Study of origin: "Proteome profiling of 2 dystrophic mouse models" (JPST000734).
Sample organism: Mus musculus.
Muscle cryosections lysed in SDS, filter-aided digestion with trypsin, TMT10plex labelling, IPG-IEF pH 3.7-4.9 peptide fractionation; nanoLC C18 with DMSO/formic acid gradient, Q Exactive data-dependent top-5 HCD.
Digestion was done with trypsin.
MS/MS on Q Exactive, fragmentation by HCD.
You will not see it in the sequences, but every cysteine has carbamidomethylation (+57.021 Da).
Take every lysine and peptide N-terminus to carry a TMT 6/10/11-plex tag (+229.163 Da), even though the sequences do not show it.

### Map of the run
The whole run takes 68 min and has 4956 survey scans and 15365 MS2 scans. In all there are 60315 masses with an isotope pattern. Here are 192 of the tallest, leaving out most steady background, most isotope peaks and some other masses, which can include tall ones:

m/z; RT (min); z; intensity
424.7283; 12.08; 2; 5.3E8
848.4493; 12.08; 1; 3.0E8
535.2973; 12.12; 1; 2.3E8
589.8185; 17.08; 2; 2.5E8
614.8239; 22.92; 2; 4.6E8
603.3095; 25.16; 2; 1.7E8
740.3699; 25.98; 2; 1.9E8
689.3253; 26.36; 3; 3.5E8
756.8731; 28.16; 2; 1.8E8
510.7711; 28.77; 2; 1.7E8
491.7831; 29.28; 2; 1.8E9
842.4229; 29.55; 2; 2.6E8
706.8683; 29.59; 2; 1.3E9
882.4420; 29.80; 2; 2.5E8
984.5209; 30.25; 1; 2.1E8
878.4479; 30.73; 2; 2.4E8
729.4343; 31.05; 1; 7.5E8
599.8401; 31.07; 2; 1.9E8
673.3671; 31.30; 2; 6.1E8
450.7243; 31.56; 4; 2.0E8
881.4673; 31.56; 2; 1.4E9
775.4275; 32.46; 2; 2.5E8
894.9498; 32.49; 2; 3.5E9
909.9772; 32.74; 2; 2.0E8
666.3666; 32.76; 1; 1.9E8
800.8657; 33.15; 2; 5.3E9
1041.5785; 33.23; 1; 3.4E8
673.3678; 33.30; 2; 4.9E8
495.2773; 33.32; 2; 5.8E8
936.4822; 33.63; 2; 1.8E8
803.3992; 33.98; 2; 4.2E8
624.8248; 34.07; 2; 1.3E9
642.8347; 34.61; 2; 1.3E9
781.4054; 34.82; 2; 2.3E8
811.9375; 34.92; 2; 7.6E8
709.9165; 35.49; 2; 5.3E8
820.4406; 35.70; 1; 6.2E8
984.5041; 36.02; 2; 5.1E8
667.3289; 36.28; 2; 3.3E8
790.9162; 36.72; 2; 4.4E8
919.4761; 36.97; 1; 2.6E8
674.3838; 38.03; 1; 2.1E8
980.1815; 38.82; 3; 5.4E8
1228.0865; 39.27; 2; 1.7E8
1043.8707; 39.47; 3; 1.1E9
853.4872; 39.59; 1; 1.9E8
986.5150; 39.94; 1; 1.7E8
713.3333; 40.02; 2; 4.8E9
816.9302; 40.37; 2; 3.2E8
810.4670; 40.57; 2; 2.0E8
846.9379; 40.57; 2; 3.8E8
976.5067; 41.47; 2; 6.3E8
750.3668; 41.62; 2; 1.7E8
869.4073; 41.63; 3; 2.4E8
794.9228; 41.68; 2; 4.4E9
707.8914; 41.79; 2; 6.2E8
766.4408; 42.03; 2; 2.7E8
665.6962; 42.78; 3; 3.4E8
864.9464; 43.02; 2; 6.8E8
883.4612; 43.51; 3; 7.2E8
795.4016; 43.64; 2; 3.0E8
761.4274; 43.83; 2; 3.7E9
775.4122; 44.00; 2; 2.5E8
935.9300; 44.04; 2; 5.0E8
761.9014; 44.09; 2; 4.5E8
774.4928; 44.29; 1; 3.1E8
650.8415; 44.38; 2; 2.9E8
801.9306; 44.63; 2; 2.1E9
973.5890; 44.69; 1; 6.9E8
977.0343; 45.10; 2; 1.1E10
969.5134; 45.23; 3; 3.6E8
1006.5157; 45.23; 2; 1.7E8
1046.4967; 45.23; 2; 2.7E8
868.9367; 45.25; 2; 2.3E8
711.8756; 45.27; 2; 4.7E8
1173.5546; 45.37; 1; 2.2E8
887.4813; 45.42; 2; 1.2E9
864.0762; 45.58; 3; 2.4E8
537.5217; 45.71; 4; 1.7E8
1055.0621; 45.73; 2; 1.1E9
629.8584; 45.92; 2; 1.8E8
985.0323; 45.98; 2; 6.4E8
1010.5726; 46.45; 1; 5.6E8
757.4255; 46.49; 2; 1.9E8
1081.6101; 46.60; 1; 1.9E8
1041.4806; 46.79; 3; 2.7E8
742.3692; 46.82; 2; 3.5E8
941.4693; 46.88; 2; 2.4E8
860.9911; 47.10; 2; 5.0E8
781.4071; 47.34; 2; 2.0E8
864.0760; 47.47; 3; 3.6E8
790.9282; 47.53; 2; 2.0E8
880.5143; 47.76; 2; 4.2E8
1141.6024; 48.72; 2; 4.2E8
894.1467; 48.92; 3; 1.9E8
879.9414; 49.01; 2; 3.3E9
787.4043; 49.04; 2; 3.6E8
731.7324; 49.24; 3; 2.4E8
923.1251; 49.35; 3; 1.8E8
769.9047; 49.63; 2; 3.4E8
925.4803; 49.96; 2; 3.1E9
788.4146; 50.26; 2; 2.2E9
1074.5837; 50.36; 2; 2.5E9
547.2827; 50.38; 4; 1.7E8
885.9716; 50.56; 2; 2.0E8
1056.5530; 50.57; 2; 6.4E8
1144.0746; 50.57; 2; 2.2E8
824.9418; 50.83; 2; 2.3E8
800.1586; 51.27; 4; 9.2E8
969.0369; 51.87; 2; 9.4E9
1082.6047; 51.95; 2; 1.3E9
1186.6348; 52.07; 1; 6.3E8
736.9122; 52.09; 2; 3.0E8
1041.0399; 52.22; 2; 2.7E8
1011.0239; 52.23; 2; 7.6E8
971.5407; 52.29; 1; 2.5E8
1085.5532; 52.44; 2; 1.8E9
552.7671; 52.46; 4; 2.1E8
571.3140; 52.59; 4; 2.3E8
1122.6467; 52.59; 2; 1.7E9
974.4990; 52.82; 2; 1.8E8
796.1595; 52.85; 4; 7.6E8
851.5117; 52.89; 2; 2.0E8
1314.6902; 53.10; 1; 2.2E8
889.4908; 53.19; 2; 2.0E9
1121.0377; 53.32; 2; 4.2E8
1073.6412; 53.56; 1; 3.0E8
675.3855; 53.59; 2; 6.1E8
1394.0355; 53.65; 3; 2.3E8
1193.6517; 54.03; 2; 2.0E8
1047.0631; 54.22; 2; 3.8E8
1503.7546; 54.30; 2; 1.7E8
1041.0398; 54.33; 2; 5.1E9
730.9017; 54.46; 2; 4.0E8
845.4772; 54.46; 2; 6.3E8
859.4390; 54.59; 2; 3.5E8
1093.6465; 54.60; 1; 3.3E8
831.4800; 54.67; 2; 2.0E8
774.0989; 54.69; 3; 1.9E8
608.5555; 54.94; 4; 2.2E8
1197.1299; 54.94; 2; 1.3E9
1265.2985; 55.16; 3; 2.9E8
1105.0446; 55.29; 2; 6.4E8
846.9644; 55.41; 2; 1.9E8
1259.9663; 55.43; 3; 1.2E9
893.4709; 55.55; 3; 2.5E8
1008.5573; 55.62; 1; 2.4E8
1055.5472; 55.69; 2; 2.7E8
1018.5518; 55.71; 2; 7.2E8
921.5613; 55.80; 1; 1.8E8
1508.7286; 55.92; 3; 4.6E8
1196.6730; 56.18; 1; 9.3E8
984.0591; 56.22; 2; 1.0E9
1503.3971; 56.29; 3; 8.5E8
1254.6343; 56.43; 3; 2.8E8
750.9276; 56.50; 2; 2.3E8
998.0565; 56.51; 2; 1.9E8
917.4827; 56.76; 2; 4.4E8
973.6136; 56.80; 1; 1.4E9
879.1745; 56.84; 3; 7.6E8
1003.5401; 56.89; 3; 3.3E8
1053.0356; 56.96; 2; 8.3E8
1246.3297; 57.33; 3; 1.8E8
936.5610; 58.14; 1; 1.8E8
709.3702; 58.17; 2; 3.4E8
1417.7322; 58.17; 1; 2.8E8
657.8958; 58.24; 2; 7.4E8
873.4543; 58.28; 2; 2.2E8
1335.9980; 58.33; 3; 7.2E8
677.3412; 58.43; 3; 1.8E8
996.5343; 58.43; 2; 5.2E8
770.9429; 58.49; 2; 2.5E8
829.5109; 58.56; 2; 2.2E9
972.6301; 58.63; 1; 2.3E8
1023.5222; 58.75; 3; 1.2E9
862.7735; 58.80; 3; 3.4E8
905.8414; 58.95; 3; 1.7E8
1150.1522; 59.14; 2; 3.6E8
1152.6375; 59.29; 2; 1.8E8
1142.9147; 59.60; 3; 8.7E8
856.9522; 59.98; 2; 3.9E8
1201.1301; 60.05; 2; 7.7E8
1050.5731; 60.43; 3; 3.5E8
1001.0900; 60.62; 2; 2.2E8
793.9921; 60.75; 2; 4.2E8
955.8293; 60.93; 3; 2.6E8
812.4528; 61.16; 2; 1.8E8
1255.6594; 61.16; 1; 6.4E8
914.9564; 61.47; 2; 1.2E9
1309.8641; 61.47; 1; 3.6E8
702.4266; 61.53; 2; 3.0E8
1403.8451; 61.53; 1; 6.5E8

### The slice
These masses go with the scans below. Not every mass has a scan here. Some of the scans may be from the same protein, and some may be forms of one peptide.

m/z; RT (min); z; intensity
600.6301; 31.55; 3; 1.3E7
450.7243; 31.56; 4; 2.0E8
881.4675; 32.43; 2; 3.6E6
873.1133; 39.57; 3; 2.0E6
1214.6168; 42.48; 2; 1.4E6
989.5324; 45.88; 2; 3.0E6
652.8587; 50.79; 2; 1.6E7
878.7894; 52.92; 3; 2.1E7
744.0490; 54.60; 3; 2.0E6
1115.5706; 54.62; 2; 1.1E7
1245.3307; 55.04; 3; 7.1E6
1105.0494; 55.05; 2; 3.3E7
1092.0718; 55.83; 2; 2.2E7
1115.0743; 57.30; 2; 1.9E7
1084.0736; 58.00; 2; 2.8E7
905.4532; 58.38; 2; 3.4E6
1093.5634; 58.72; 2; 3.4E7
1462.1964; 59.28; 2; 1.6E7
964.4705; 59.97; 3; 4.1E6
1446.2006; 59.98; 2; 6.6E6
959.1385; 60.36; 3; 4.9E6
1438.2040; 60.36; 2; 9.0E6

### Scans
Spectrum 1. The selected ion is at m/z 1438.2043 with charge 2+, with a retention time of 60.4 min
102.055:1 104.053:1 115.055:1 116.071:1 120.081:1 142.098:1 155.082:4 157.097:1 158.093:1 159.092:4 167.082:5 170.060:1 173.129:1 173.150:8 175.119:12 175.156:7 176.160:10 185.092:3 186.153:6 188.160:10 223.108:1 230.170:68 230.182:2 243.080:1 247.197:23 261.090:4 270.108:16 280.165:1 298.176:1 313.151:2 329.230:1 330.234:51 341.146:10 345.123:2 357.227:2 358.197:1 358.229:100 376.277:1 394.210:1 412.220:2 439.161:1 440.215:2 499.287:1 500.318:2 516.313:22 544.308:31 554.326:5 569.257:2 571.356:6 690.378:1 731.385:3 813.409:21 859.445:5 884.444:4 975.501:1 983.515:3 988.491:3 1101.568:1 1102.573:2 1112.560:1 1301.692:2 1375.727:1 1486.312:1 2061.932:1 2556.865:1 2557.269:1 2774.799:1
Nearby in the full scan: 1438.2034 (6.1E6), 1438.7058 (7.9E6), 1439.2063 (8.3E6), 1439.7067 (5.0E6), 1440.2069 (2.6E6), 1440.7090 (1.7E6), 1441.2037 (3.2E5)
Fragment assignments:
175.119 → y1 +R
571.356 → y5
731.385 → y6 +C
859.445 → y7 +Q
988.491 → y8 +E
1101.568 → y9 +L
1301.692 → y11 +TV
358.229 → b1 +Q
544.308 → b2 +W
813.409 → b5 +PGD
884.444 → b6 +A
983.515 → b7 +V
1112.560 → b8 +E
158.093 → y1-NH3
554.326 → y5-NH3
330.234 → a1
516.313 → a2
155.082 → int(PG)
157.097 → int(PS-CO)
167.082 → int(PS-H2O)
185.092 → int(PS)
243.080 → int(EM-H2O)
261.090 → int(EM)
270.108 → int(PGD)
280.165 → int(PSI-H2O)
298.176 → int(PSI)
341.146 → int(PGDA)
345.123 → int(CPS)
440.215 → int(PGDAV)
569.257 → int(PGDAVE)
102.055 → imm E
104.053 → imm M
159.092 → imm W
230.170 → whole tag
Call: QWPGDAVEMEMATVLEQCPSIVR
Match confidence: 99%

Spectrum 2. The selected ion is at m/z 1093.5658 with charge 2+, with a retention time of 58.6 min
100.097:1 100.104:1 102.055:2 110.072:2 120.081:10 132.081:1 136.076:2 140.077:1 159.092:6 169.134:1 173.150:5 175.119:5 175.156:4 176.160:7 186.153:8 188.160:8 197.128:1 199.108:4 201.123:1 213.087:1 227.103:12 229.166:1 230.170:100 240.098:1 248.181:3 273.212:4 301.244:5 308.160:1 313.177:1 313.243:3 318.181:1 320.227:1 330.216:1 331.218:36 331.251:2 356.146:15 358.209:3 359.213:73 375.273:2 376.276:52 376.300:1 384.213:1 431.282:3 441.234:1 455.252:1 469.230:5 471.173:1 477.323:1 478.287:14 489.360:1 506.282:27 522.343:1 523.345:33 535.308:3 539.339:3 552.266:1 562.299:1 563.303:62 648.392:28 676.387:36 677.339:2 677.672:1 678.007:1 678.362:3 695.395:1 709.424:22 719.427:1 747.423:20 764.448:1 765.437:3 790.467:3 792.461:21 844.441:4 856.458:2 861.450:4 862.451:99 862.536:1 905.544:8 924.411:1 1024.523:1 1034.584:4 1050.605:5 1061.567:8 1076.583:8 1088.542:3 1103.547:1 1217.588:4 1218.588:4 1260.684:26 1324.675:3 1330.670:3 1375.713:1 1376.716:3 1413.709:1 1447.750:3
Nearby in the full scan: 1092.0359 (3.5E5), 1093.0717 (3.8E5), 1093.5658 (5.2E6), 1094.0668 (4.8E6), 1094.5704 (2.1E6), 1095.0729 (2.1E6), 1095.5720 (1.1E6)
Fragment assignments:
376.276 → y1 +K
523.345 → y2 +F
709.424 → y3 +W
856.458 → y4 +M[+15.9949]
1324.675 → y8
359.213 → b1 +E
506.282 → b2 +F
563.303 → b3 +G
676.387 → b4 +I
747.423 → b5 +A
862.451 → b6 +D
1088.542 → b8 +PE
1217.588 → b9 +E
1330.670 → b10 +I
792.461 → y4-CH4SO
905.544 → y5-CH4SO
1034.584 → y6-CH4SO
1260.684 → y8-CH4SO
1375.713 → y9-CH4SO
844.441 → b6-H2O
1413.709 → b11-CH4SO
331.218 → a1
478.287 → a2
535.308 → a3
648.392 → a4
719.427 → a5
1061.567 → precursor-CH4SO^2
199.108 → int(PE-CO)
213.087 → int(DP)
227.103 → int(PE)
318.181 → int(FGI)
356.146 → int(PEE)
469.230 → int(PEEI)
471.173 → int(DPEE)
102.055 → imm E
120.081 → imm F
159.092 → imm W
230.170 → whole tag
1218.588 → b9 isotope
Call: EFGIADPEEIM[+15.9949]WFK
Match confidence: 99%

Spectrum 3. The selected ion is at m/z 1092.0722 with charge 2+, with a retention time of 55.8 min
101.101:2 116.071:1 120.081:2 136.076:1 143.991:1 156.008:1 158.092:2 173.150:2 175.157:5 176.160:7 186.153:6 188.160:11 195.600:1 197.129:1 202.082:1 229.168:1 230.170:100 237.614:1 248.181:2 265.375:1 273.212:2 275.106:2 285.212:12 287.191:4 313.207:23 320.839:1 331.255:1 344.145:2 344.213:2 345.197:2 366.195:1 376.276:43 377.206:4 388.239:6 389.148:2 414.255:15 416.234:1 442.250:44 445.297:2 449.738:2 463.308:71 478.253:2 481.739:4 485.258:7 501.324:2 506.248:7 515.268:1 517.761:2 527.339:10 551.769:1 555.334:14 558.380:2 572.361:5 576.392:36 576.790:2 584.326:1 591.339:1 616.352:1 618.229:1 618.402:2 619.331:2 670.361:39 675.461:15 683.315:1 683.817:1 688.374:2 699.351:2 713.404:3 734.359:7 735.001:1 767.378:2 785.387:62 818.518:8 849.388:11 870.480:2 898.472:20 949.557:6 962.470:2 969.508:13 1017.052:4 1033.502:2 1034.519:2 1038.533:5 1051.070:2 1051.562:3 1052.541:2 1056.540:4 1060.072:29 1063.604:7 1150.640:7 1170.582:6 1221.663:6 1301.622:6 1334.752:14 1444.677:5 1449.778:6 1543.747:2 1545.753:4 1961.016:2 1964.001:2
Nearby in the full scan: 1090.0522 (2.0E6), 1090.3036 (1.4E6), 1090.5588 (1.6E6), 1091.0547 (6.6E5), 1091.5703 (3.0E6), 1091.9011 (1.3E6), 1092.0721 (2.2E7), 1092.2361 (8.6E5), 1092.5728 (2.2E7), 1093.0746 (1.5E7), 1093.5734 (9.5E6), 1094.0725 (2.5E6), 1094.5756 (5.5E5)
Fragment assignments:
376.276 → y1 +K
463.308 → y2 +S
576.392 → y3 +I
675.461 → y4 +V
818.518 → y5 +E[+14.0157]
949.557 → y6 +M
1063.604 → y7 +N
1150.640 → y8 +S
1221.663 → y9 +A
1334.752 → y10 +L
1449.778 → y11 +D
377.206 → b1 +M[+15.9949]
506.248 → b2 +E
619.331 → b3 +I
734.359 → b4 +D
849.388 → b5 +D
962.470 → b6 +L
1033.502 → b7 +A
445.297 → y2-H2O
558.380 → y3-H2O
442.250 → b2-CH4SO
555.334 → b3-CH4SO
670.361 → b4-CH4SO
785.387 → b5-CH4SO
898.472 → b6-CH4SO
969.508 → b7-CH4SO
1056.540 → b8-CH4SO
1170.582 → b9-CH4SO
1301.622 → b10-CH4SO
1444.677 → b11-CH4SO
1543.747 → b12-CH4SO
478.253 → a2
591.339 → a3
1060.072 → precursor-CH4SO^2
344.145 → int(IDD)
389.148 → int(NME[+14.0157])
230.170 → whole tag
Call: M[+15.9949]EIDDLASNME[+14.0157]VISK
Match confidence: 90%

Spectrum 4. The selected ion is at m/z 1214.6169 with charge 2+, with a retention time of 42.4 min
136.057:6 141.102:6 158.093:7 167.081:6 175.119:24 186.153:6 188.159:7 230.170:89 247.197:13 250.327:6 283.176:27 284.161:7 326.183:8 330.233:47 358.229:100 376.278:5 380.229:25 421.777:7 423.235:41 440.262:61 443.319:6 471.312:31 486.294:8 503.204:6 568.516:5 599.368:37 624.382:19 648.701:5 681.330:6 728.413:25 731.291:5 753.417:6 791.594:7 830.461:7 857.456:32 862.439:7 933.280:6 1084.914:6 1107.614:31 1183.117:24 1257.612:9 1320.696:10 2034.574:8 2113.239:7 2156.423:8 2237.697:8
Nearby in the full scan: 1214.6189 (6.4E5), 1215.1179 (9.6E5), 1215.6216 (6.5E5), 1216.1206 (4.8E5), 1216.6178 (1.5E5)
Fragment assignments:
175.119 → y1 +R
440.262 → y4 +PPA
624.382 → y6 +AL
358.229 → b1 +Q
471.312 → b2 +L
599.368 → b3 +Q
728.413 → b4 +E
857.456 → b5 +E
1257.612 → b9
158.093 → y1-NH3
326.183 → y3-NH3
423.235 → y4-NH3
1107.614 → y11-CH4SO
330.233 → a1
443.319 → a2
230.170 → whole tag
Call: QLQEETSPDGIM[+15.9949]TEALPPAR
Match confidence: 99%

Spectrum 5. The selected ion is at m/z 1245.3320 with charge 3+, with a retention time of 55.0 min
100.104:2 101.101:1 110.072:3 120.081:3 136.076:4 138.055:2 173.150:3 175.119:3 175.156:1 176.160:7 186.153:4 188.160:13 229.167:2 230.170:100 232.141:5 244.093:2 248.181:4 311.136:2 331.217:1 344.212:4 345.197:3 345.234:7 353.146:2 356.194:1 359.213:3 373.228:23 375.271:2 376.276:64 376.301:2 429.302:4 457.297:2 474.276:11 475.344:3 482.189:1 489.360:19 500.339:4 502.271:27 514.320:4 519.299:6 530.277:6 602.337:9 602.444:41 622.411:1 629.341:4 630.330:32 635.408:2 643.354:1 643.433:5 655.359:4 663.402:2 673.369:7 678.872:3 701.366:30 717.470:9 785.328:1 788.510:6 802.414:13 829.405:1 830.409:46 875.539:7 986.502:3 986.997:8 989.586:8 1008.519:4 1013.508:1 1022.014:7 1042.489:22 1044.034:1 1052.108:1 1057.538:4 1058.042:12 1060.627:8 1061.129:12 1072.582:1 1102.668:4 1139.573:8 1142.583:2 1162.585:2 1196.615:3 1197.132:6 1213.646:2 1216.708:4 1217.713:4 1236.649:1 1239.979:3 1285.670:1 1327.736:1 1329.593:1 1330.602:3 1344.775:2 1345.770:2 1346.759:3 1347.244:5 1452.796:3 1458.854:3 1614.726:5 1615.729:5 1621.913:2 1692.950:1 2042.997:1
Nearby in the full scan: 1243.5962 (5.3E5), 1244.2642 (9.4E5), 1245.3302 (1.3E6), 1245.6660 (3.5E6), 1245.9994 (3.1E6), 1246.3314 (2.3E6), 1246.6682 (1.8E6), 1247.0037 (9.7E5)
Fragment assignments:
376.276 → y1 +K
489.360 → y2 +L
602.444 → y3 +L
717.470 → y4 +D
788.510 → y5 +A
875.539 → y6 +S
989.586 → y7 +N
1102.668 → y8 +L
1216.708 → y9 +N
1344.775 → y10 +Q
1060.627 → y15^2
1346.759 → y21^2
1452.796 → y23^2 +PD
373.228 → b1 +E[+14.0157]
502.271 → b2 +E
630.330 → b3 +Q
701.366 → b4 +A
830.409 → b5 +E
1042.489 → b7 +PD
1329.593 → b10 +GTE
1614.726 → b13 +VAD
986.502 → b14^2 +K
1022.014 → b15^2 +A
1057.538 → b16^2 +A
1327.736 → y10-NH3
1052.108 → y15-NH3^2
1013.508 → b15-NH3^2
345.234 → a1
474.276 → a2
602.337 → a3
673.369 → a4
802.414 → a5
356.194 → int(LQN)
429.302 → int(KA)
500.339 → int(KAA)
663.402 → int(KAAY)
136.076 → imm Y
230.170 → whole tag
1061.129 → y15^2 isotope
1217.713 → y9 isotope
1345.770 → y10 isotope
1615.729 → b13 isotope
Call: E[+14.0157]EQAEPDGTEVADKAAYLQNLNSADLLK
Match confidence: 65%
Alternatives: EE[+14.0157]QAEPDGTEVADKAAYLQNLNSADLLK (20%)
Positional isomers that this scan does not fully resolve.

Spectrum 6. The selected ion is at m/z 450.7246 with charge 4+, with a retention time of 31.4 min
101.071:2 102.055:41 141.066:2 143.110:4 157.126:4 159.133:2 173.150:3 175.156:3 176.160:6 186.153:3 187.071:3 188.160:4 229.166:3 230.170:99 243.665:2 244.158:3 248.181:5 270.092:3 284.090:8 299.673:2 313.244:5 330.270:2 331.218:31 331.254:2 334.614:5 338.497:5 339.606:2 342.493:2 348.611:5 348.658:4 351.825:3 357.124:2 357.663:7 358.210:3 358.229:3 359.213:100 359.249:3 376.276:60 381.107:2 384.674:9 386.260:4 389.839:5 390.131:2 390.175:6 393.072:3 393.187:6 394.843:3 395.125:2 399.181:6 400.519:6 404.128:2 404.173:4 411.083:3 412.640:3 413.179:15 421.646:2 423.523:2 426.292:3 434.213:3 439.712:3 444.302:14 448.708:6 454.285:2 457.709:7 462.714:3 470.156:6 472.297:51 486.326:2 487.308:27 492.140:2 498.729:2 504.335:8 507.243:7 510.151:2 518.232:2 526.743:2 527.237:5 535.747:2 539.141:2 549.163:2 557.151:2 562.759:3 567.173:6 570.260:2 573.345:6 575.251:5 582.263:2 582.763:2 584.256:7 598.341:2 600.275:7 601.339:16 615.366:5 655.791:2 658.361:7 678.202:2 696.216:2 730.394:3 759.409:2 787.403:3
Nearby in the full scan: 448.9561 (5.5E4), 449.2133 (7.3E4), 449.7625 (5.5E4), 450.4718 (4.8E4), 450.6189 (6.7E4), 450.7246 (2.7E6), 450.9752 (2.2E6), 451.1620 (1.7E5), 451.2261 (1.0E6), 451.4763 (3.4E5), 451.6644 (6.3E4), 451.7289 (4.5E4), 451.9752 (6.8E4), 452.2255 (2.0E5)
Fragment assignments:
376.276 → y1 +K
504.335 → y2 +Q
457.709 → y5^2 +E[+37.9469]NE
507.243 → y6^2 +V
600.275 → y8^2 +GE
359.213 → b1 +E
472.297 → b2 +L
601.339 → b3 +E
658.361 → b4 +G
787.403 → b5 +E
359.249 → y1-NH3
486.326 → y2-H2O
487.308 → y2-NH3
244.158 → y2-NH3^2
615.366 → y3-H2O
730.394 → y4-NH3
448.708 → y5-H2O^2
498.729 → y6-NH3^2
562.759 → y7-H2O^2
655.791 → y9-H2O^2
454.285 → b2-H2O
331.218 → a1
444.302 → a2
573.345 → a3
759.409 → a5
187.071 → int(EG)
381.107 → int(VE[+37.9469]N)
393.072 → int(E[+37.9469]NE-H2O)
411.083 → int(E[+37.9469]NE)
510.151 → int(EVE[+37.9469]N)
539.141 → int(E[+37.9469]NEQ)
101.071 → imm Q
102.055 → imm E
230.170 → whole tag
Call: ELEGEVENEQK, carrying a calcium ion in place of two protons (+37.947 Da) at an undetermined site
Match confidence: 90%

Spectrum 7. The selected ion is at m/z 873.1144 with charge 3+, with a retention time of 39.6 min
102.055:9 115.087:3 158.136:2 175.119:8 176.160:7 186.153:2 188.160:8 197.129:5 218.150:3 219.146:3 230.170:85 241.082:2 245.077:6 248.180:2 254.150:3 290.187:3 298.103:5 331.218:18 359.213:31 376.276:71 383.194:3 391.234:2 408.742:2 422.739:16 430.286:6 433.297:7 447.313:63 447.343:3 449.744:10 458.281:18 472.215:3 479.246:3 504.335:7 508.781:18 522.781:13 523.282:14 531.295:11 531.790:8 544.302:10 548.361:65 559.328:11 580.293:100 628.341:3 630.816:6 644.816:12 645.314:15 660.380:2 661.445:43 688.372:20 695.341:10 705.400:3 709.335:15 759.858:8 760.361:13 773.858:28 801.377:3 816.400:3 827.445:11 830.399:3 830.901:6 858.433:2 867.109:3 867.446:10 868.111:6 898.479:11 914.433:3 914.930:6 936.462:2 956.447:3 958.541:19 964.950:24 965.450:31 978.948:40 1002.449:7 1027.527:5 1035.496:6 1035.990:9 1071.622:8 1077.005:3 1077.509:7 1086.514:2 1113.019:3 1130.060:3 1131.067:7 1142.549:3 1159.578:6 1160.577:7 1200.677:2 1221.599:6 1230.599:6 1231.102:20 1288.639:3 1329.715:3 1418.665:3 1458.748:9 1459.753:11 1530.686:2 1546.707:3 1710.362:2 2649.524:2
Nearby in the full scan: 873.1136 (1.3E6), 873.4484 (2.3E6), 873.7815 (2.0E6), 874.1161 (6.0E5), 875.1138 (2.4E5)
Fragment assignments:
376.276 → y1 +K
447.313 → y2 +A
548.361 → y3 +T
661.445 → y4 +L
958.541 → y7 +N[-17.0265]AE
1071.622 → y8 +I
1200.677 → y9 +E
1329.715 → y10 +E
1458.748 → y11 +E
1130.060 → y18^2
359.213 → b1 +E
458.281 → b2 +V
559.328 → b3 +T
688.372 → b4 +E
422.739 → b5^2 +R
522.781 → b7^2 +AE
1159.578 → b8 +D
580.293 → b8^2
644.816 → b9^2 +E
709.335 → b10^2 +E
1546.707 → b11 +E
773.858 → b11^2
830.399 → b12^2 +I
914.433 → b14^2 +N[-17.0265]A
978.948 → b15^2 +E
1035.496 → b16^2 +L
827.445 → b5-NH3
898.479 → b6-NH3
449.744 → b6-NH3^2
1027.527 → b7-NH3
1142.549 → b8-NH3
1077.005 → b17-H2O^2
1077.509 → b17-NH3^2
1113.019 → b18-NH3^2
331.218 → a1
430.286 → a2
660.380 → a4
867.109 → precursor-H2O^3
867.446 → precursor-NH3^3
245.077 → int(ED)
298.103 → int(N[-17.0265]AE)
472.215 → int(RAED)
102.055 → imm E
230.170 → whole tag
523.282 → b7^2 isotope
645.314 → b9^2 isotope
1035.990 → b16^2 isotope
1160.577 → b8 isotope
1459.753 → y11 isotope
Call: EVTERAEDEEEIN[-17.0265]AELTAK
Match confidence: 75%

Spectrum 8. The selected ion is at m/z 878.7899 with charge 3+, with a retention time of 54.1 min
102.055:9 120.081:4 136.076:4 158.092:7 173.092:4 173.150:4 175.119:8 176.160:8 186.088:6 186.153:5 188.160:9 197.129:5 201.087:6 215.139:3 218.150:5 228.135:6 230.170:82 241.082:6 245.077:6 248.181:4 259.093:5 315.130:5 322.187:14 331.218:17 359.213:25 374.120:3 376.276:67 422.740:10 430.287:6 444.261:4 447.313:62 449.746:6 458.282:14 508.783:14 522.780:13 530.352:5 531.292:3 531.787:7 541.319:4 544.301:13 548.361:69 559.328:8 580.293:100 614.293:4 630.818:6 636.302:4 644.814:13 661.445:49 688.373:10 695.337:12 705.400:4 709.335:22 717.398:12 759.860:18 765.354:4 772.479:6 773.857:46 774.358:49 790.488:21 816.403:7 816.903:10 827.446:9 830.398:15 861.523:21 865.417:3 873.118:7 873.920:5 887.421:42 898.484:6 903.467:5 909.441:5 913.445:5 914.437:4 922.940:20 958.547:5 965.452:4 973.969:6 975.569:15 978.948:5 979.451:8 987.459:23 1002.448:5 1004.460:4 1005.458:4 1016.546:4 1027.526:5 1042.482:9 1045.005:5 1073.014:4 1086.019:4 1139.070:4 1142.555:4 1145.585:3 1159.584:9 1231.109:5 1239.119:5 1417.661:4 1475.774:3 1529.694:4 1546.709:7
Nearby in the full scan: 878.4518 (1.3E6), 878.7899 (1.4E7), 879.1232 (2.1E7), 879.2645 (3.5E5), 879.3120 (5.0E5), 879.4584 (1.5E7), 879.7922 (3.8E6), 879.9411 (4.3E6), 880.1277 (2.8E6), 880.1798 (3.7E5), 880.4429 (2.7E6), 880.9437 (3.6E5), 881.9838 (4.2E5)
Fragment assignments:
376.276 → y1 +K
447.313 → y2 +A
548.361 → y3 +T
661.445 → y4 +L
790.488 → y5 +E
861.523 → y6 +A
975.569 → y7 +N
1475.774 → y11
359.213 → b1 +E
458.282 → b2 +V
559.328 → b3 +T
688.373 → b4 +E
422.740 → b5^2 +R
522.780 → b7^2 +AE
1159.584 → b8 +D
580.293 → b8^2
644.814 → b9^2 +E
1417.661 → b10 +E
709.335 → b10^2
1546.709 → b11 +E
773.857 → b11^2
830.398 → b12^2 +I
887.421 → b13^2 +N
922.940 → b14^2 +A
987.459 → b15^2 +E
530.352 → y3-H2O
772.479 → y5-H2O
958.547 → y7-NH3
541.319 → b3-H2O
827.446 → b5-NH3
898.484 → b6-NH3
449.746 → b6-NH3^2
1027.526 → b7-NH3
1142.555 → b8-NH3
636.302 → b9-NH3^2
1529.694 → b11-NH3
978.948 → b15-NH3^2
1086.019 → b17-NH3^2
331.218 → a1
430.287 → a2
873.118 → precursor-NH3^3
158.092 → int(NA-CO)
173.092 → int(TA)
186.088 → int(NA)
197.129 → int(LT-H2O)
201.087 → int(AE)
215.139 → int(LT)
228.135 → int(IN)
241.082 → int(EE-H2O)
245.077 → int(ED)
259.093 → int(EE)
315.130 → int(NAE)
374.120 → int(EDE)
102.055 → imm E
230.170 → whole tag
774.358 → b11^2 isotope
979.451 → b15-NH3^2 isotope
Call: EVTERAEDEEEINAELTAK
Match confidence: 99%

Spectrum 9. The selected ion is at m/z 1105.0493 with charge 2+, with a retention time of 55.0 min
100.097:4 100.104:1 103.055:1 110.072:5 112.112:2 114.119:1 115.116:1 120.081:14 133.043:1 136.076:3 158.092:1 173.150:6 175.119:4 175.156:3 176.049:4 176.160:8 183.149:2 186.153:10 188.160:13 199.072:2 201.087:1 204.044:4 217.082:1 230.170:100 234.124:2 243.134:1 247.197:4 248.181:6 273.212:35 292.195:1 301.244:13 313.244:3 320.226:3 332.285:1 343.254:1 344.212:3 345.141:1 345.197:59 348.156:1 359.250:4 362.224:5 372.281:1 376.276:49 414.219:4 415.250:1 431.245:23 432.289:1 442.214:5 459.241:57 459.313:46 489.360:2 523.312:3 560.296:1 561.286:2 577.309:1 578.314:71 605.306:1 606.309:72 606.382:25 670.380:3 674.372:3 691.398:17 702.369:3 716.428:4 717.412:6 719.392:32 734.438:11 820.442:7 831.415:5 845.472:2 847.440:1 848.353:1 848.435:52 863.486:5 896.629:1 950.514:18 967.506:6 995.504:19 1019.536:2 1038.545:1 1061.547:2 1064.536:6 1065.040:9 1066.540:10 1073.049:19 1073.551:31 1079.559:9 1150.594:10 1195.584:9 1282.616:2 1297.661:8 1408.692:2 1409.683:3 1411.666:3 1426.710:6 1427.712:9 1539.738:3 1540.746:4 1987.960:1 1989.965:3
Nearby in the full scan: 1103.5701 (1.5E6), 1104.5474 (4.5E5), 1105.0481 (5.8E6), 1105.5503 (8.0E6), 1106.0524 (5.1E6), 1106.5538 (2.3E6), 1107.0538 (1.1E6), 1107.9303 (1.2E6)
Fragment assignments:
376.276 → y1 +K
523.312 → y2 +M[+15.9949]
670.380 → y3 +F
345.197 → b1 +D
459.241 → b2 +N
606.309 → b3 +F
719.392 → b4 +I
848.435 → b5 +E
995.504 → b6 +F
1066.540 → b7 +A
1195.584 → b8 +E
1282.616 → b9 +S
1411.666 → b10 +E
359.250 → y1-NH3
459.313 → y2-CH4SO
606.382 → y3-CH4SO
734.438 → y4-CH4SO
863.486 → y5-CH4SO
950.514 → y6-CH4SO
1079.559 → y7-CH4SO
1150.594 → y8-CH4SO
1297.661 → y9-CH4SO
1426.710 → y10-CH4SO
442.214 → b2-NH3
702.369 → b4-NH3
831.415 → b5-NH3
431.245 → a2
578.314 → a3
691.398 → a4
820.442 → a5
967.506 → a6
1038.545 → a7
1073.049 → precursor-CH4SO^2
199.072 → int(ES-H2O)
201.087 → int(AE)
217.082 → int(ES)
243.134 → int(IE)
345.141 → int(SEQ)
348.156 → int(EFA)
120.081 → imm F
230.170 → whole tag
1073.551 → precursor-CH4SO^2 isotope
1427.712 → y10-CH4SO isotope
Call: DNFIEFAESEQFM[+15.9949]K
Match confidence: 99%

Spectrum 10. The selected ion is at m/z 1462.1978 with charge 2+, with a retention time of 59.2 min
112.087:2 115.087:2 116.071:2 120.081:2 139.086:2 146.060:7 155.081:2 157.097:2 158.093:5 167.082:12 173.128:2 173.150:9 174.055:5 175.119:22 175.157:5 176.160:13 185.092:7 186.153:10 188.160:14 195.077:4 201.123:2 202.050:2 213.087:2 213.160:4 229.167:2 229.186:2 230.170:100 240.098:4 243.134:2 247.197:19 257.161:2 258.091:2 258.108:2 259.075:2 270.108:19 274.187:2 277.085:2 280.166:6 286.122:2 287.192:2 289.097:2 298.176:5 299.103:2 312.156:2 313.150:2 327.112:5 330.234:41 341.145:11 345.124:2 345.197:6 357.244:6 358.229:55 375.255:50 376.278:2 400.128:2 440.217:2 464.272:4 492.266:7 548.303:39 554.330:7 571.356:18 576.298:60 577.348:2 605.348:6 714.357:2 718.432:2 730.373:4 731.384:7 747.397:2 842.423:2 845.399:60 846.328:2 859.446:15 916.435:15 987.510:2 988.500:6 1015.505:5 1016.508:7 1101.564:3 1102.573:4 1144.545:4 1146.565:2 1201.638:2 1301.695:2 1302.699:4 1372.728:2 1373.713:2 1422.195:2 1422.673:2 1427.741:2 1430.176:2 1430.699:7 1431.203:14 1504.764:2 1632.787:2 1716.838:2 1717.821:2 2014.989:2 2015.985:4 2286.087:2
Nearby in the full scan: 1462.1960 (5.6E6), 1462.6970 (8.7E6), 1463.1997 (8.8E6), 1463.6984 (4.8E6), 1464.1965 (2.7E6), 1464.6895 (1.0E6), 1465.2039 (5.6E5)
Relative to scan 1, the neutral mass is about 47.99 Da heavier. Shared peaks include that scan's b1, y1, y5, y6, y7, y9 and y11.
Fragment assignments:
175.119 → y1 +R
274.187 → y2 +V
571.356 → y5 +PSI
731.384 → y6 +C
859.446 → y7 +Q
1101.564 → y9 +LE
1301.695 → y11 +TV
1372.728 → y12 +A
358.229 → b1 +Q
576.298 → b2 +W[+31.9898]
730.373 → b4 +PG
845.399 → b5 +D
916.435 → b6 +A
1015.505 → b7 +V
1144.545 → b8 +E
158.093 → y1-NH3
257.161 → y2-NH3
554.330 → y5-NH3
714.357 → y6-NH3
842.423 → y7-NH3
2014.989 → y18-CH4SO
330.234 → a1
548.303 → a2
987.510 → a7
155.081 → int(PG)
157.097 → int(PS-CO)
167.082 → int(PS-H2O)
173.128 → int(TV-CO)
185.092 → int(PS)
201.123 → int(TV)
213.160 → int(VL)
240.098 → int(EQ-H2O)
243.134 → int(LE)
258.091 → int(CP)
258.108 → int(EQ)
259.075 → int(EM[+15.9949]-H2O)
270.108 → int(PGD)
277.085 → int(EM[+15.9949])
280.166 → int(PSI-H2O)
289.097 → int(QC)
298.176 → int(PSI)
327.112 → int(CPS-H2O)
341.145 → int(PGDA)
345.124 → int(CPS)
440.217 → int(PGDAV)
112.087 → imm R-NH3
230.170 → whole tag
1102.573 → y9 isotope
2015.985 → y18-CH4SO isotope
Call: QW[+31.9898]PGDAVEM[+15.9949]EMATVLEQCPSIVR
Match confidence: 75%
Alternatives: QW[+31.9898]PGDAVEMEM[+15.9949]ATVLEQCPSIVR (15%)
Positional isomers that this scan does not fully resolve.

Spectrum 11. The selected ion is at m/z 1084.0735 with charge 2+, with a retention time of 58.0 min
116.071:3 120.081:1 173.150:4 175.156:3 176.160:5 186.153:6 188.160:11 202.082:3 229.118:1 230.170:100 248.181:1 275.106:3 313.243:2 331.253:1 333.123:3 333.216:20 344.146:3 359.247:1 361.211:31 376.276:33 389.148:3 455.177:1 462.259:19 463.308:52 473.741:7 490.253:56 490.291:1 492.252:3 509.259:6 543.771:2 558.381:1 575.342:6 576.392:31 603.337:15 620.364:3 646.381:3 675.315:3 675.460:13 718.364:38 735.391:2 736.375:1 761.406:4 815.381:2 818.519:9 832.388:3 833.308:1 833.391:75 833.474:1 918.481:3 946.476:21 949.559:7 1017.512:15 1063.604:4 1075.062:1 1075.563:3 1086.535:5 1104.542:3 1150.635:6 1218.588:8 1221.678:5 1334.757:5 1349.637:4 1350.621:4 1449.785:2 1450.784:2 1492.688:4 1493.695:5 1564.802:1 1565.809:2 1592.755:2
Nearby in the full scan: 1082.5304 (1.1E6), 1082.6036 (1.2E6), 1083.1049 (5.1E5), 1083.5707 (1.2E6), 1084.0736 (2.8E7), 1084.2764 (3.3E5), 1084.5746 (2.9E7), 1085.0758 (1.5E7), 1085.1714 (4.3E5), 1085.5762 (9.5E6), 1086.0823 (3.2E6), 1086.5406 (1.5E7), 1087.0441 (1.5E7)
Against scan 3, the neutral mass is about 16.00 Da lighter. The peaks in common include that scan's y4, y5, y6, y7, y8, y9, y10 and y11. Shifted by that mass: scan 3's b1 to 361.211, b2 to 490.253, b3 to 603.337, b4 to 718.364, b5 to 833.391.
Fragment assignments:
376.276 → y1 +K
463.308 → y2 +S
576.392 → y3 +I
675.460 → y4 +V
818.519 → y5 +E[+14.0157]
949.559 → y6 +M
1063.604 → y7 +N
1150.635 → y8 +S
1221.678 → y9 +A
1334.757 → y10 +L
1449.785 → y11 +D
1564.802 → y12 +D
361.211 → b1 +M
490.253 → b2 +E
603.337 → b3 +I
718.364 → b4 +D
833.391 → b5 +D
946.476 → b6 +L
1017.512 → b7 +A
1104.542 → b8 +S
1218.588 → b9 +N
1349.637 → b10 +M
1492.688 → b11 +E[+14.0157]
359.247 → y1-NH3
558.381 → y3-H2O
815.381 → b5-H2O
1086.535 → b8-H2O
333.216 → a1
462.259 → a2
575.342 → a3
918.481 → a6
1075.062 → precursor-H2O^2
1075.563 → precursor-NH3^2
202.082 → int(SN)
229.118 → int(ID)
275.106 → int(ME[+14.0157])
333.123 → int(SNM)
344.146 → int(IDD)
389.148 → int(NME[+14.0157])
230.170 → whole tag
1450.784 → y11 isotope
1493.695 → b11 isotope
Call: MEIDDLASNME[+14.0157]VISK
Match confidence: 90%

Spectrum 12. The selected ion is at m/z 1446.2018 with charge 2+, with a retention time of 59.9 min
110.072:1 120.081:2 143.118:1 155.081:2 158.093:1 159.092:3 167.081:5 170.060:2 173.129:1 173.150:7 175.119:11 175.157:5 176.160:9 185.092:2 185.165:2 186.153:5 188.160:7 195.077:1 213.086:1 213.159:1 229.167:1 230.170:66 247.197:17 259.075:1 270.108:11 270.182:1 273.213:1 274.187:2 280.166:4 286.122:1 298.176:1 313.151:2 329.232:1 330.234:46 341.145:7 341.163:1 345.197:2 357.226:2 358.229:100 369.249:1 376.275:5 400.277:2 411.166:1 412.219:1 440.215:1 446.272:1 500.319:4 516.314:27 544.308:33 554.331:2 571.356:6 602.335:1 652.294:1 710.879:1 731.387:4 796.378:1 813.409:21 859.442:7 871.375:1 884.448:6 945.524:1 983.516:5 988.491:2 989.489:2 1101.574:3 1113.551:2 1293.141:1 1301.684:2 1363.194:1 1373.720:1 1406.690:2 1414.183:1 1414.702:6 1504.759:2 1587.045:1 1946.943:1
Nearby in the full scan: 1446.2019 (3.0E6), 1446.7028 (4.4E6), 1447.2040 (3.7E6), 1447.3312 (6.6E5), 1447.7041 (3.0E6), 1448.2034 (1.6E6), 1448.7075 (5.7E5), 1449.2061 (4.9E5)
Relative to scan 1, this peptide measures about 15.99 Da heavier. The peaks in common include that scan's b7, y1, y5, y6, y7, y8, y9 and y11.
Fragment assignments:
175.119 → y1 +R
274.187 → y2 +V
571.356 → y5 +PSI
731.387 → y6 +C
859.442 → y7 +Q
988.491 → y8 +E
1101.574 → y9 +L
1301.684 → y11 +TV
358.229 → b1 +Q
544.308 → b2 +W
813.409 → b5 +PGD
884.448 → b6 +A
983.516 → b7 +V
158.093 → y1-NH3
554.331 → y5-NH3
796.378 → b5-NH3
330.234 → a1
516.314 → a2
155.081 → int(PG)
167.081 → int(PS-H2O)
185.092 → int(PS)
185.165 → int(VL-CO)
213.159 → int(VL)
270.108 → int(PGD)
280.166 → int(PSI-H2O)
298.176 → int(PSI)
341.145 → int(PGDA)
341.163 → int(WPG)
440.215 → int(PGDAV)
159.092 → imm W
230.170 → whole tag
989.489 → y8 isotope
Call: QWPGDAVEM[+15.9949]EMATVLEQCPSIVR
Match confidence: 50%
Alternatives: QWPGDAVEMEM[+15.9949]ATVLEQCPSIVR (45%)
Positional isomers that this scan does not fully resolve.

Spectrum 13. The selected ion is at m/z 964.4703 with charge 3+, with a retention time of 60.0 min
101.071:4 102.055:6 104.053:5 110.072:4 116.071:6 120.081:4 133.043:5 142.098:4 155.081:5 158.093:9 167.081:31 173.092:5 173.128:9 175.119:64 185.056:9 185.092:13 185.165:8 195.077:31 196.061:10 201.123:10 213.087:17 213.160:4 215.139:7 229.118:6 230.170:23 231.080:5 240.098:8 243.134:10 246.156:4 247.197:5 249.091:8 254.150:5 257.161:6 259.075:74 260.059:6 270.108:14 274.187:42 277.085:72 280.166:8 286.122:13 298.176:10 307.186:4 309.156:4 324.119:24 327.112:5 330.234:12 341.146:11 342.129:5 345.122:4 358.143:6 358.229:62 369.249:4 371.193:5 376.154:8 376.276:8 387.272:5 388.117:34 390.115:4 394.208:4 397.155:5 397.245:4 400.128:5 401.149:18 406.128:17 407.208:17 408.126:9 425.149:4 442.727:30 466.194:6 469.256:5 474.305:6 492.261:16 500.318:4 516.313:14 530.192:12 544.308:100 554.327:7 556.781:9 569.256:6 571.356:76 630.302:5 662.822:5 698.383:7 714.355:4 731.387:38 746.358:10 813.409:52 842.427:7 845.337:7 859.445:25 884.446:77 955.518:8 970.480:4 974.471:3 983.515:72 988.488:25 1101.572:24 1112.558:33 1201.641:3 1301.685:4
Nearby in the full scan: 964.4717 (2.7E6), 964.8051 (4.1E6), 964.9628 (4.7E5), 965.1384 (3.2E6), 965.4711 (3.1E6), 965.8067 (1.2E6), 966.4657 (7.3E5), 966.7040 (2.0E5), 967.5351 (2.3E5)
Relative to scan 1, the neutral mass is about 16.00 Da heavier. The peaks in common include that scan's b8, y1, y5, y6, y7, y8, y9 and y11.
Fragment assignments:
175.119 → y1 +R
274.187 → y2 +V
387.272 → y3 +I
474.305 → y4 +S
571.356 → y5 +P
731.387 → y6 +C
859.445 → y7 +Q
988.488 → y8 +E
1101.572 → y9 +L
1301.685 → y11 +TV
358.229 → b1 +Q
544.308 → b2 +W
698.383 → b4 +PG
813.409 → b5 +D
884.446 → b6 +A
983.515 → b7 +V
1112.558 → b8 +E
158.093 → y1-NH3
257.161 → y2-NH3
554.327 → y5-NH3
714.355 → y6-NH3
842.427 → y7-NH3
970.480 → y8-H2O
330.234 → a1
516.313 → a2
955.518 → a7
155.081 → int(PG)
167.081 → int(PS-H2O)
173.092 → int(AT)
173.128 → int(TV-CO)
185.092 → int(PS)
185.165 → int(VL-CO)
201.123 → int(TV)
213.160 → int(VL)
215.139 → int(LE-CO)
229.118 → int(VE)
243.134 → int(LE)
249.091 → int(EM[+15.9949]-CO)
259.075 → int(EM[+15.9949]-H2O)
270.108 → int(PGD)
277.085 → int(EM[+15.9949])
280.166 → int(PSI-H2O)
298.176 → int(PSI)
327.112 → int(CPS-H2O)
341.146 → int(PGDA)
345.122 → int(CPS)
358.143 → int(VEM[+15.9949]-H2O)
371.193 → int(LEQ)
376.154 → int(VEM[+15.9949])
388.117 → int(EM[+15.9949]E-H2O)
390.115 → int(M[+15.9949]EM-H2O)
397.245 → int(PSIV)
406.128 → int(EM[+15.9949]E)
408.126 → int(M[+15.9949]EM)
569.256 → int(PGDAVE)
101.071 → imm Q
102.055 → imm E
104.053 → imm M
133.043 → imm C(cam)
230.170 → whole tag
Call: QWPGDAVEM[+15.9949]EMATVLEQCPSIVR
Match confidence: 85%
Alternatives: QWPGDAVEMEM[+15.9949]ATVLEQCPSIVR (15%)
Positional isomers that this scan does not fully resolve.

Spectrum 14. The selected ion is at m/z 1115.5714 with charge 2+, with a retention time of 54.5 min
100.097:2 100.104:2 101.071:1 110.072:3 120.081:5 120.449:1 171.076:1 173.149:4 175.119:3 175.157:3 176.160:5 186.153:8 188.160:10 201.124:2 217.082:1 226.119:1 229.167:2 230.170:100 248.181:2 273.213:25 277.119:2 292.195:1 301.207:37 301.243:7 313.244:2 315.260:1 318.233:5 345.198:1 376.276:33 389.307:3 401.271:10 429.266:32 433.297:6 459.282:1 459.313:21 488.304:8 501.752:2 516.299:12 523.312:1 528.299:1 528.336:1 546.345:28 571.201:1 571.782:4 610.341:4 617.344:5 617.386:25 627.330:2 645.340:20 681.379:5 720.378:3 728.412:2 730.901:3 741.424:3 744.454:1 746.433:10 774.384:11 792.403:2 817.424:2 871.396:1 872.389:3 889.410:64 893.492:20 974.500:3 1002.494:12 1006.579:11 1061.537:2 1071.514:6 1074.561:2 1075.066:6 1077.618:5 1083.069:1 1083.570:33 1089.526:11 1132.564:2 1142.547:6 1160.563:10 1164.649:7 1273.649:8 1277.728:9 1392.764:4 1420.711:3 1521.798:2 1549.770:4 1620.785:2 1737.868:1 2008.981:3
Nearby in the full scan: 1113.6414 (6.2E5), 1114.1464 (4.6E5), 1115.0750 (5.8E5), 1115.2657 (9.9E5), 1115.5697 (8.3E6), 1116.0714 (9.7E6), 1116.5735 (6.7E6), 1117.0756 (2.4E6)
Fragment assignments:
376.276 → y1 +K
523.312 → y2 +M[+15.9949]
610.341 → y3 +S
681.379 → y4 +A
301.207 → b1 +A
429.266 → b2 +Q
516.299 → b3 +S
645.340 → b4 +E
774.384 → b5 +E
889.410 → b6 +D
1002.494 → b7 +L
1089.526 → b8 +S
1160.563 → b9 +A
1273.649 → b10 +L
1420.711 → b11 +F
1549.770 → b12 +E
1620.785 → b13 +A
459.313 → y2-CH4SO
546.345 → y3-CH4SO
617.386 → y4-CH4SO
893.492 → y6-CH4SO
1006.579 → y7-CH4SO
1077.618 → y8-CH4SO
1164.649 → y9-CH4SO
1277.728 → y10-CH4SO
1392.764 → y11-CH4SO
1521.798 → y12-CH4SO
1737.868 → y14-CH4SO
627.330 → b4-H2O
871.396 → b6-H2O
872.389 → b6-NH3
1071.514 → b8-H2O
1142.547 → b9-H2O
273.213 → a1
401.271 → a2
488.304 → a3
617.344 → a4
974.500 → a7
1061.537 → a8
1132.564 → a9
1083.570 → precursor-CH4SO^2
201.124 → int(LS)
217.082 → int(SE)
277.119 → int(FE)
101.071 → imm Q
120.081 → imm F
230.170 → whole tag
Call: AQSEEDLSALFEASM[+15.9949]K
Match confidence: 99%

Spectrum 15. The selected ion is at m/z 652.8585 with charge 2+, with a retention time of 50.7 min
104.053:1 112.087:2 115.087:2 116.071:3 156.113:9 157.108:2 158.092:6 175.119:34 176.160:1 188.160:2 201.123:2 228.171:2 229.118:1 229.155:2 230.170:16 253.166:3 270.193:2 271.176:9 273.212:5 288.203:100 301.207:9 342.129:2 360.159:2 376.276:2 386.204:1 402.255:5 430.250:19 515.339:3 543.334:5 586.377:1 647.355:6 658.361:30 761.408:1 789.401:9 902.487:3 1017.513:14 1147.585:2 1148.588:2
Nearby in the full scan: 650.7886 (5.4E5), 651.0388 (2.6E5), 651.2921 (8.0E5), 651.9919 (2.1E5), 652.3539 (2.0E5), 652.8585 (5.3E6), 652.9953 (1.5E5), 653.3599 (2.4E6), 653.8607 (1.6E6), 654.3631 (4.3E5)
Fragment assignments:
175.119 → y1 +R
288.203 → y2 +I
647.355 → y5 +MLD
301.207 → b1 +A
430.250 → b2 +E
543.334 → b3 +I
658.361 → b4 +D
789.401 → b5 +M
902.487 → b6 +L
1017.513 → b7 +D
157.108 → y1-H2O
158.092 → y1-NH3
270.193 → y2-H2O
271.176 → y2-NH3
386.204 → y3-NH3
273.212 → a1
402.255 → a2
515.339 → a3
761.408 → a5
201.123 → int(ID-CO)
229.118 → int(ID)
360.159 → int(IDM)
104.053 → imm M
112.087 → imm R-NH3
230.170 → whole tag
Call: AEIDMLDIR
Match confidence: 99%

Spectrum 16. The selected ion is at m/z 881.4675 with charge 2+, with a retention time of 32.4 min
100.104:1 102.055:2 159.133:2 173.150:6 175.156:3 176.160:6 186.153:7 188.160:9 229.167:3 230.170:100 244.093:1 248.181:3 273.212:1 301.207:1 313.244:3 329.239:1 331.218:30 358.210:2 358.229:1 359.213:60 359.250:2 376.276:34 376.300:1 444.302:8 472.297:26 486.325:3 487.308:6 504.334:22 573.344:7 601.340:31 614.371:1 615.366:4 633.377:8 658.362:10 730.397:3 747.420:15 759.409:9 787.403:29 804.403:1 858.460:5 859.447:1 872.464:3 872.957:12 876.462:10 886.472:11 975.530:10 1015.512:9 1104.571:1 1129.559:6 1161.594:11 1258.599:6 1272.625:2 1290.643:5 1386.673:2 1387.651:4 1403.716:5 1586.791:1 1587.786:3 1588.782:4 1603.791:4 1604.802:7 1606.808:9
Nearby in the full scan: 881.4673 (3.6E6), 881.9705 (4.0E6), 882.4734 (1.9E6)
Relative to scan 6, this peptide measures about 37.95 Da lighter. The peaks in common include that scan's b1, b2, b3, b4, b5, y1 and y2.
Fragment assignments:
376.276 → y1 +K
504.334 → y2 +Q
633.377 → y3 +E
747.420 → y4 +N
876.462 → y5 +E
975.530 → y6 +V
1104.571 → y7 +E
1161.594 → y8 +G
1290.643 → y9 +E
1403.716 → y10 +L
359.213 → b1 +E
472.297 → b2 +L
601.340 → b3 +E
658.362 → b4 +G
787.403 → b5 +E
886.472 → b6 +V
1015.512 → b7 +E
1129.559 → b8 +N
1258.599 → b9 +E
359.250 → y1-NH3
486.325 → y2-H2O
487.308 → y2-NH3
615.366 → y3-H2O
730.397 → y4-NH3
1272.625 → y9-H2O
331.218 → a1
444.302 → a2
573.344 → a3
759.409 → a5
872.464 → precursor-H2O^2
872.957 → precursor-NH3^2
244.093 → int(EN)
102.055 → imm E
230.170 → whole tag
Call: ELEGEVENEQK
Match confidence: 99%

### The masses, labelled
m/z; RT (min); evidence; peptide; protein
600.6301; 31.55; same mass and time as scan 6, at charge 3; ELEGEVENEQK with a calcium ion in place of two protons (+37.947 Da); the site is not settled; Myh1 (or a close relative)
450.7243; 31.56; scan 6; ELEGEVENEQK, carrying a calcium ion in place of two protons (+37.947 Da) at an undetermined site; Myh1 (or a close relative)
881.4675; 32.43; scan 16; ELEGEVENEQK; Myh1 (or a close relative)
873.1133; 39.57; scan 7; EVTERAEDEEEIN[-17.0265]AELTAK (uncertain); Myh1 (or a close relative), if the peptide is right
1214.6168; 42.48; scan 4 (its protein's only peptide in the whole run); QLQEETSPDGIM[+15.9949]TEALPPAR; Ndufb9 (rests on one peptide)
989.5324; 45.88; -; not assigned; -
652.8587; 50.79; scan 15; AEIDMLDIR; Anxa4
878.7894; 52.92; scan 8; EVTERAEDEEEINAELTAK; Myh1 (or a close relative)
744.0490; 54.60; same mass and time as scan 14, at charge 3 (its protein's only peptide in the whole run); AQSEEDLSALFEASM[+15.9949]K; Adhfe1 (rests on one peptide)
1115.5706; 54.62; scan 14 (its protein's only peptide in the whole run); AQSEEDLSALFEASM[+15.9949]K; Adhfe1 (rests on one peptide)
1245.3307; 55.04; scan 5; E[+14.0157]EQAEPDGTEVADKAAYLQNLNSADLLK (site uncertain); Myh1
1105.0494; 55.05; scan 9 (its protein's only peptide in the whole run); DNFIEFAESEQFM[+15.9949]K; Klhl31 (rests on one peptide)
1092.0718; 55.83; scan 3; M[+15.9949]EIDDLASNME[+14.0157]VISK; Myh1
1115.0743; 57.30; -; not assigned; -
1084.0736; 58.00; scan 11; MEIDDLASNME[+14.0157]VISK; Myh1
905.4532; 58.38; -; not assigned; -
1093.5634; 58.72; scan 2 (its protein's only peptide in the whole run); EFGIADPEEIM[+15.9949]WFK; Acox1 (rests on one peptide)
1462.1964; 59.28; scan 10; QW[+31.9898]PGDAVEM[+15.9949]EMATVLEQCPSIVR (site uncertain); Tmod4
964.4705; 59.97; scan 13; QWPGDAVEM[+15.9949]EMATVLEQCPSIVR (site uncertain); Tmod4
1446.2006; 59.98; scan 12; QWPGDAVEM[+15.9949]EMATVLEQCPSIVR (site uncertain); Tmod4
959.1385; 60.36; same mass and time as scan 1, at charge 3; QWPGDAVEMEMATVLEQCPSIVR; Tmod4
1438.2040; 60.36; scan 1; QWPGDAVEMEMATVLEQCPSIVR; Tmod4

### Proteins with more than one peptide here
- Scans 3, 5, 6, 8, 11 and 16: 4 peptides of Myosin-1 (Myh1, Q5SX40). These scans cover residues 373-400, 928-946, 1233-1247 and 1828-1838 of its 1942 residues. 2 of the peptides could also come from a close relative. Scan 7 may belong here too.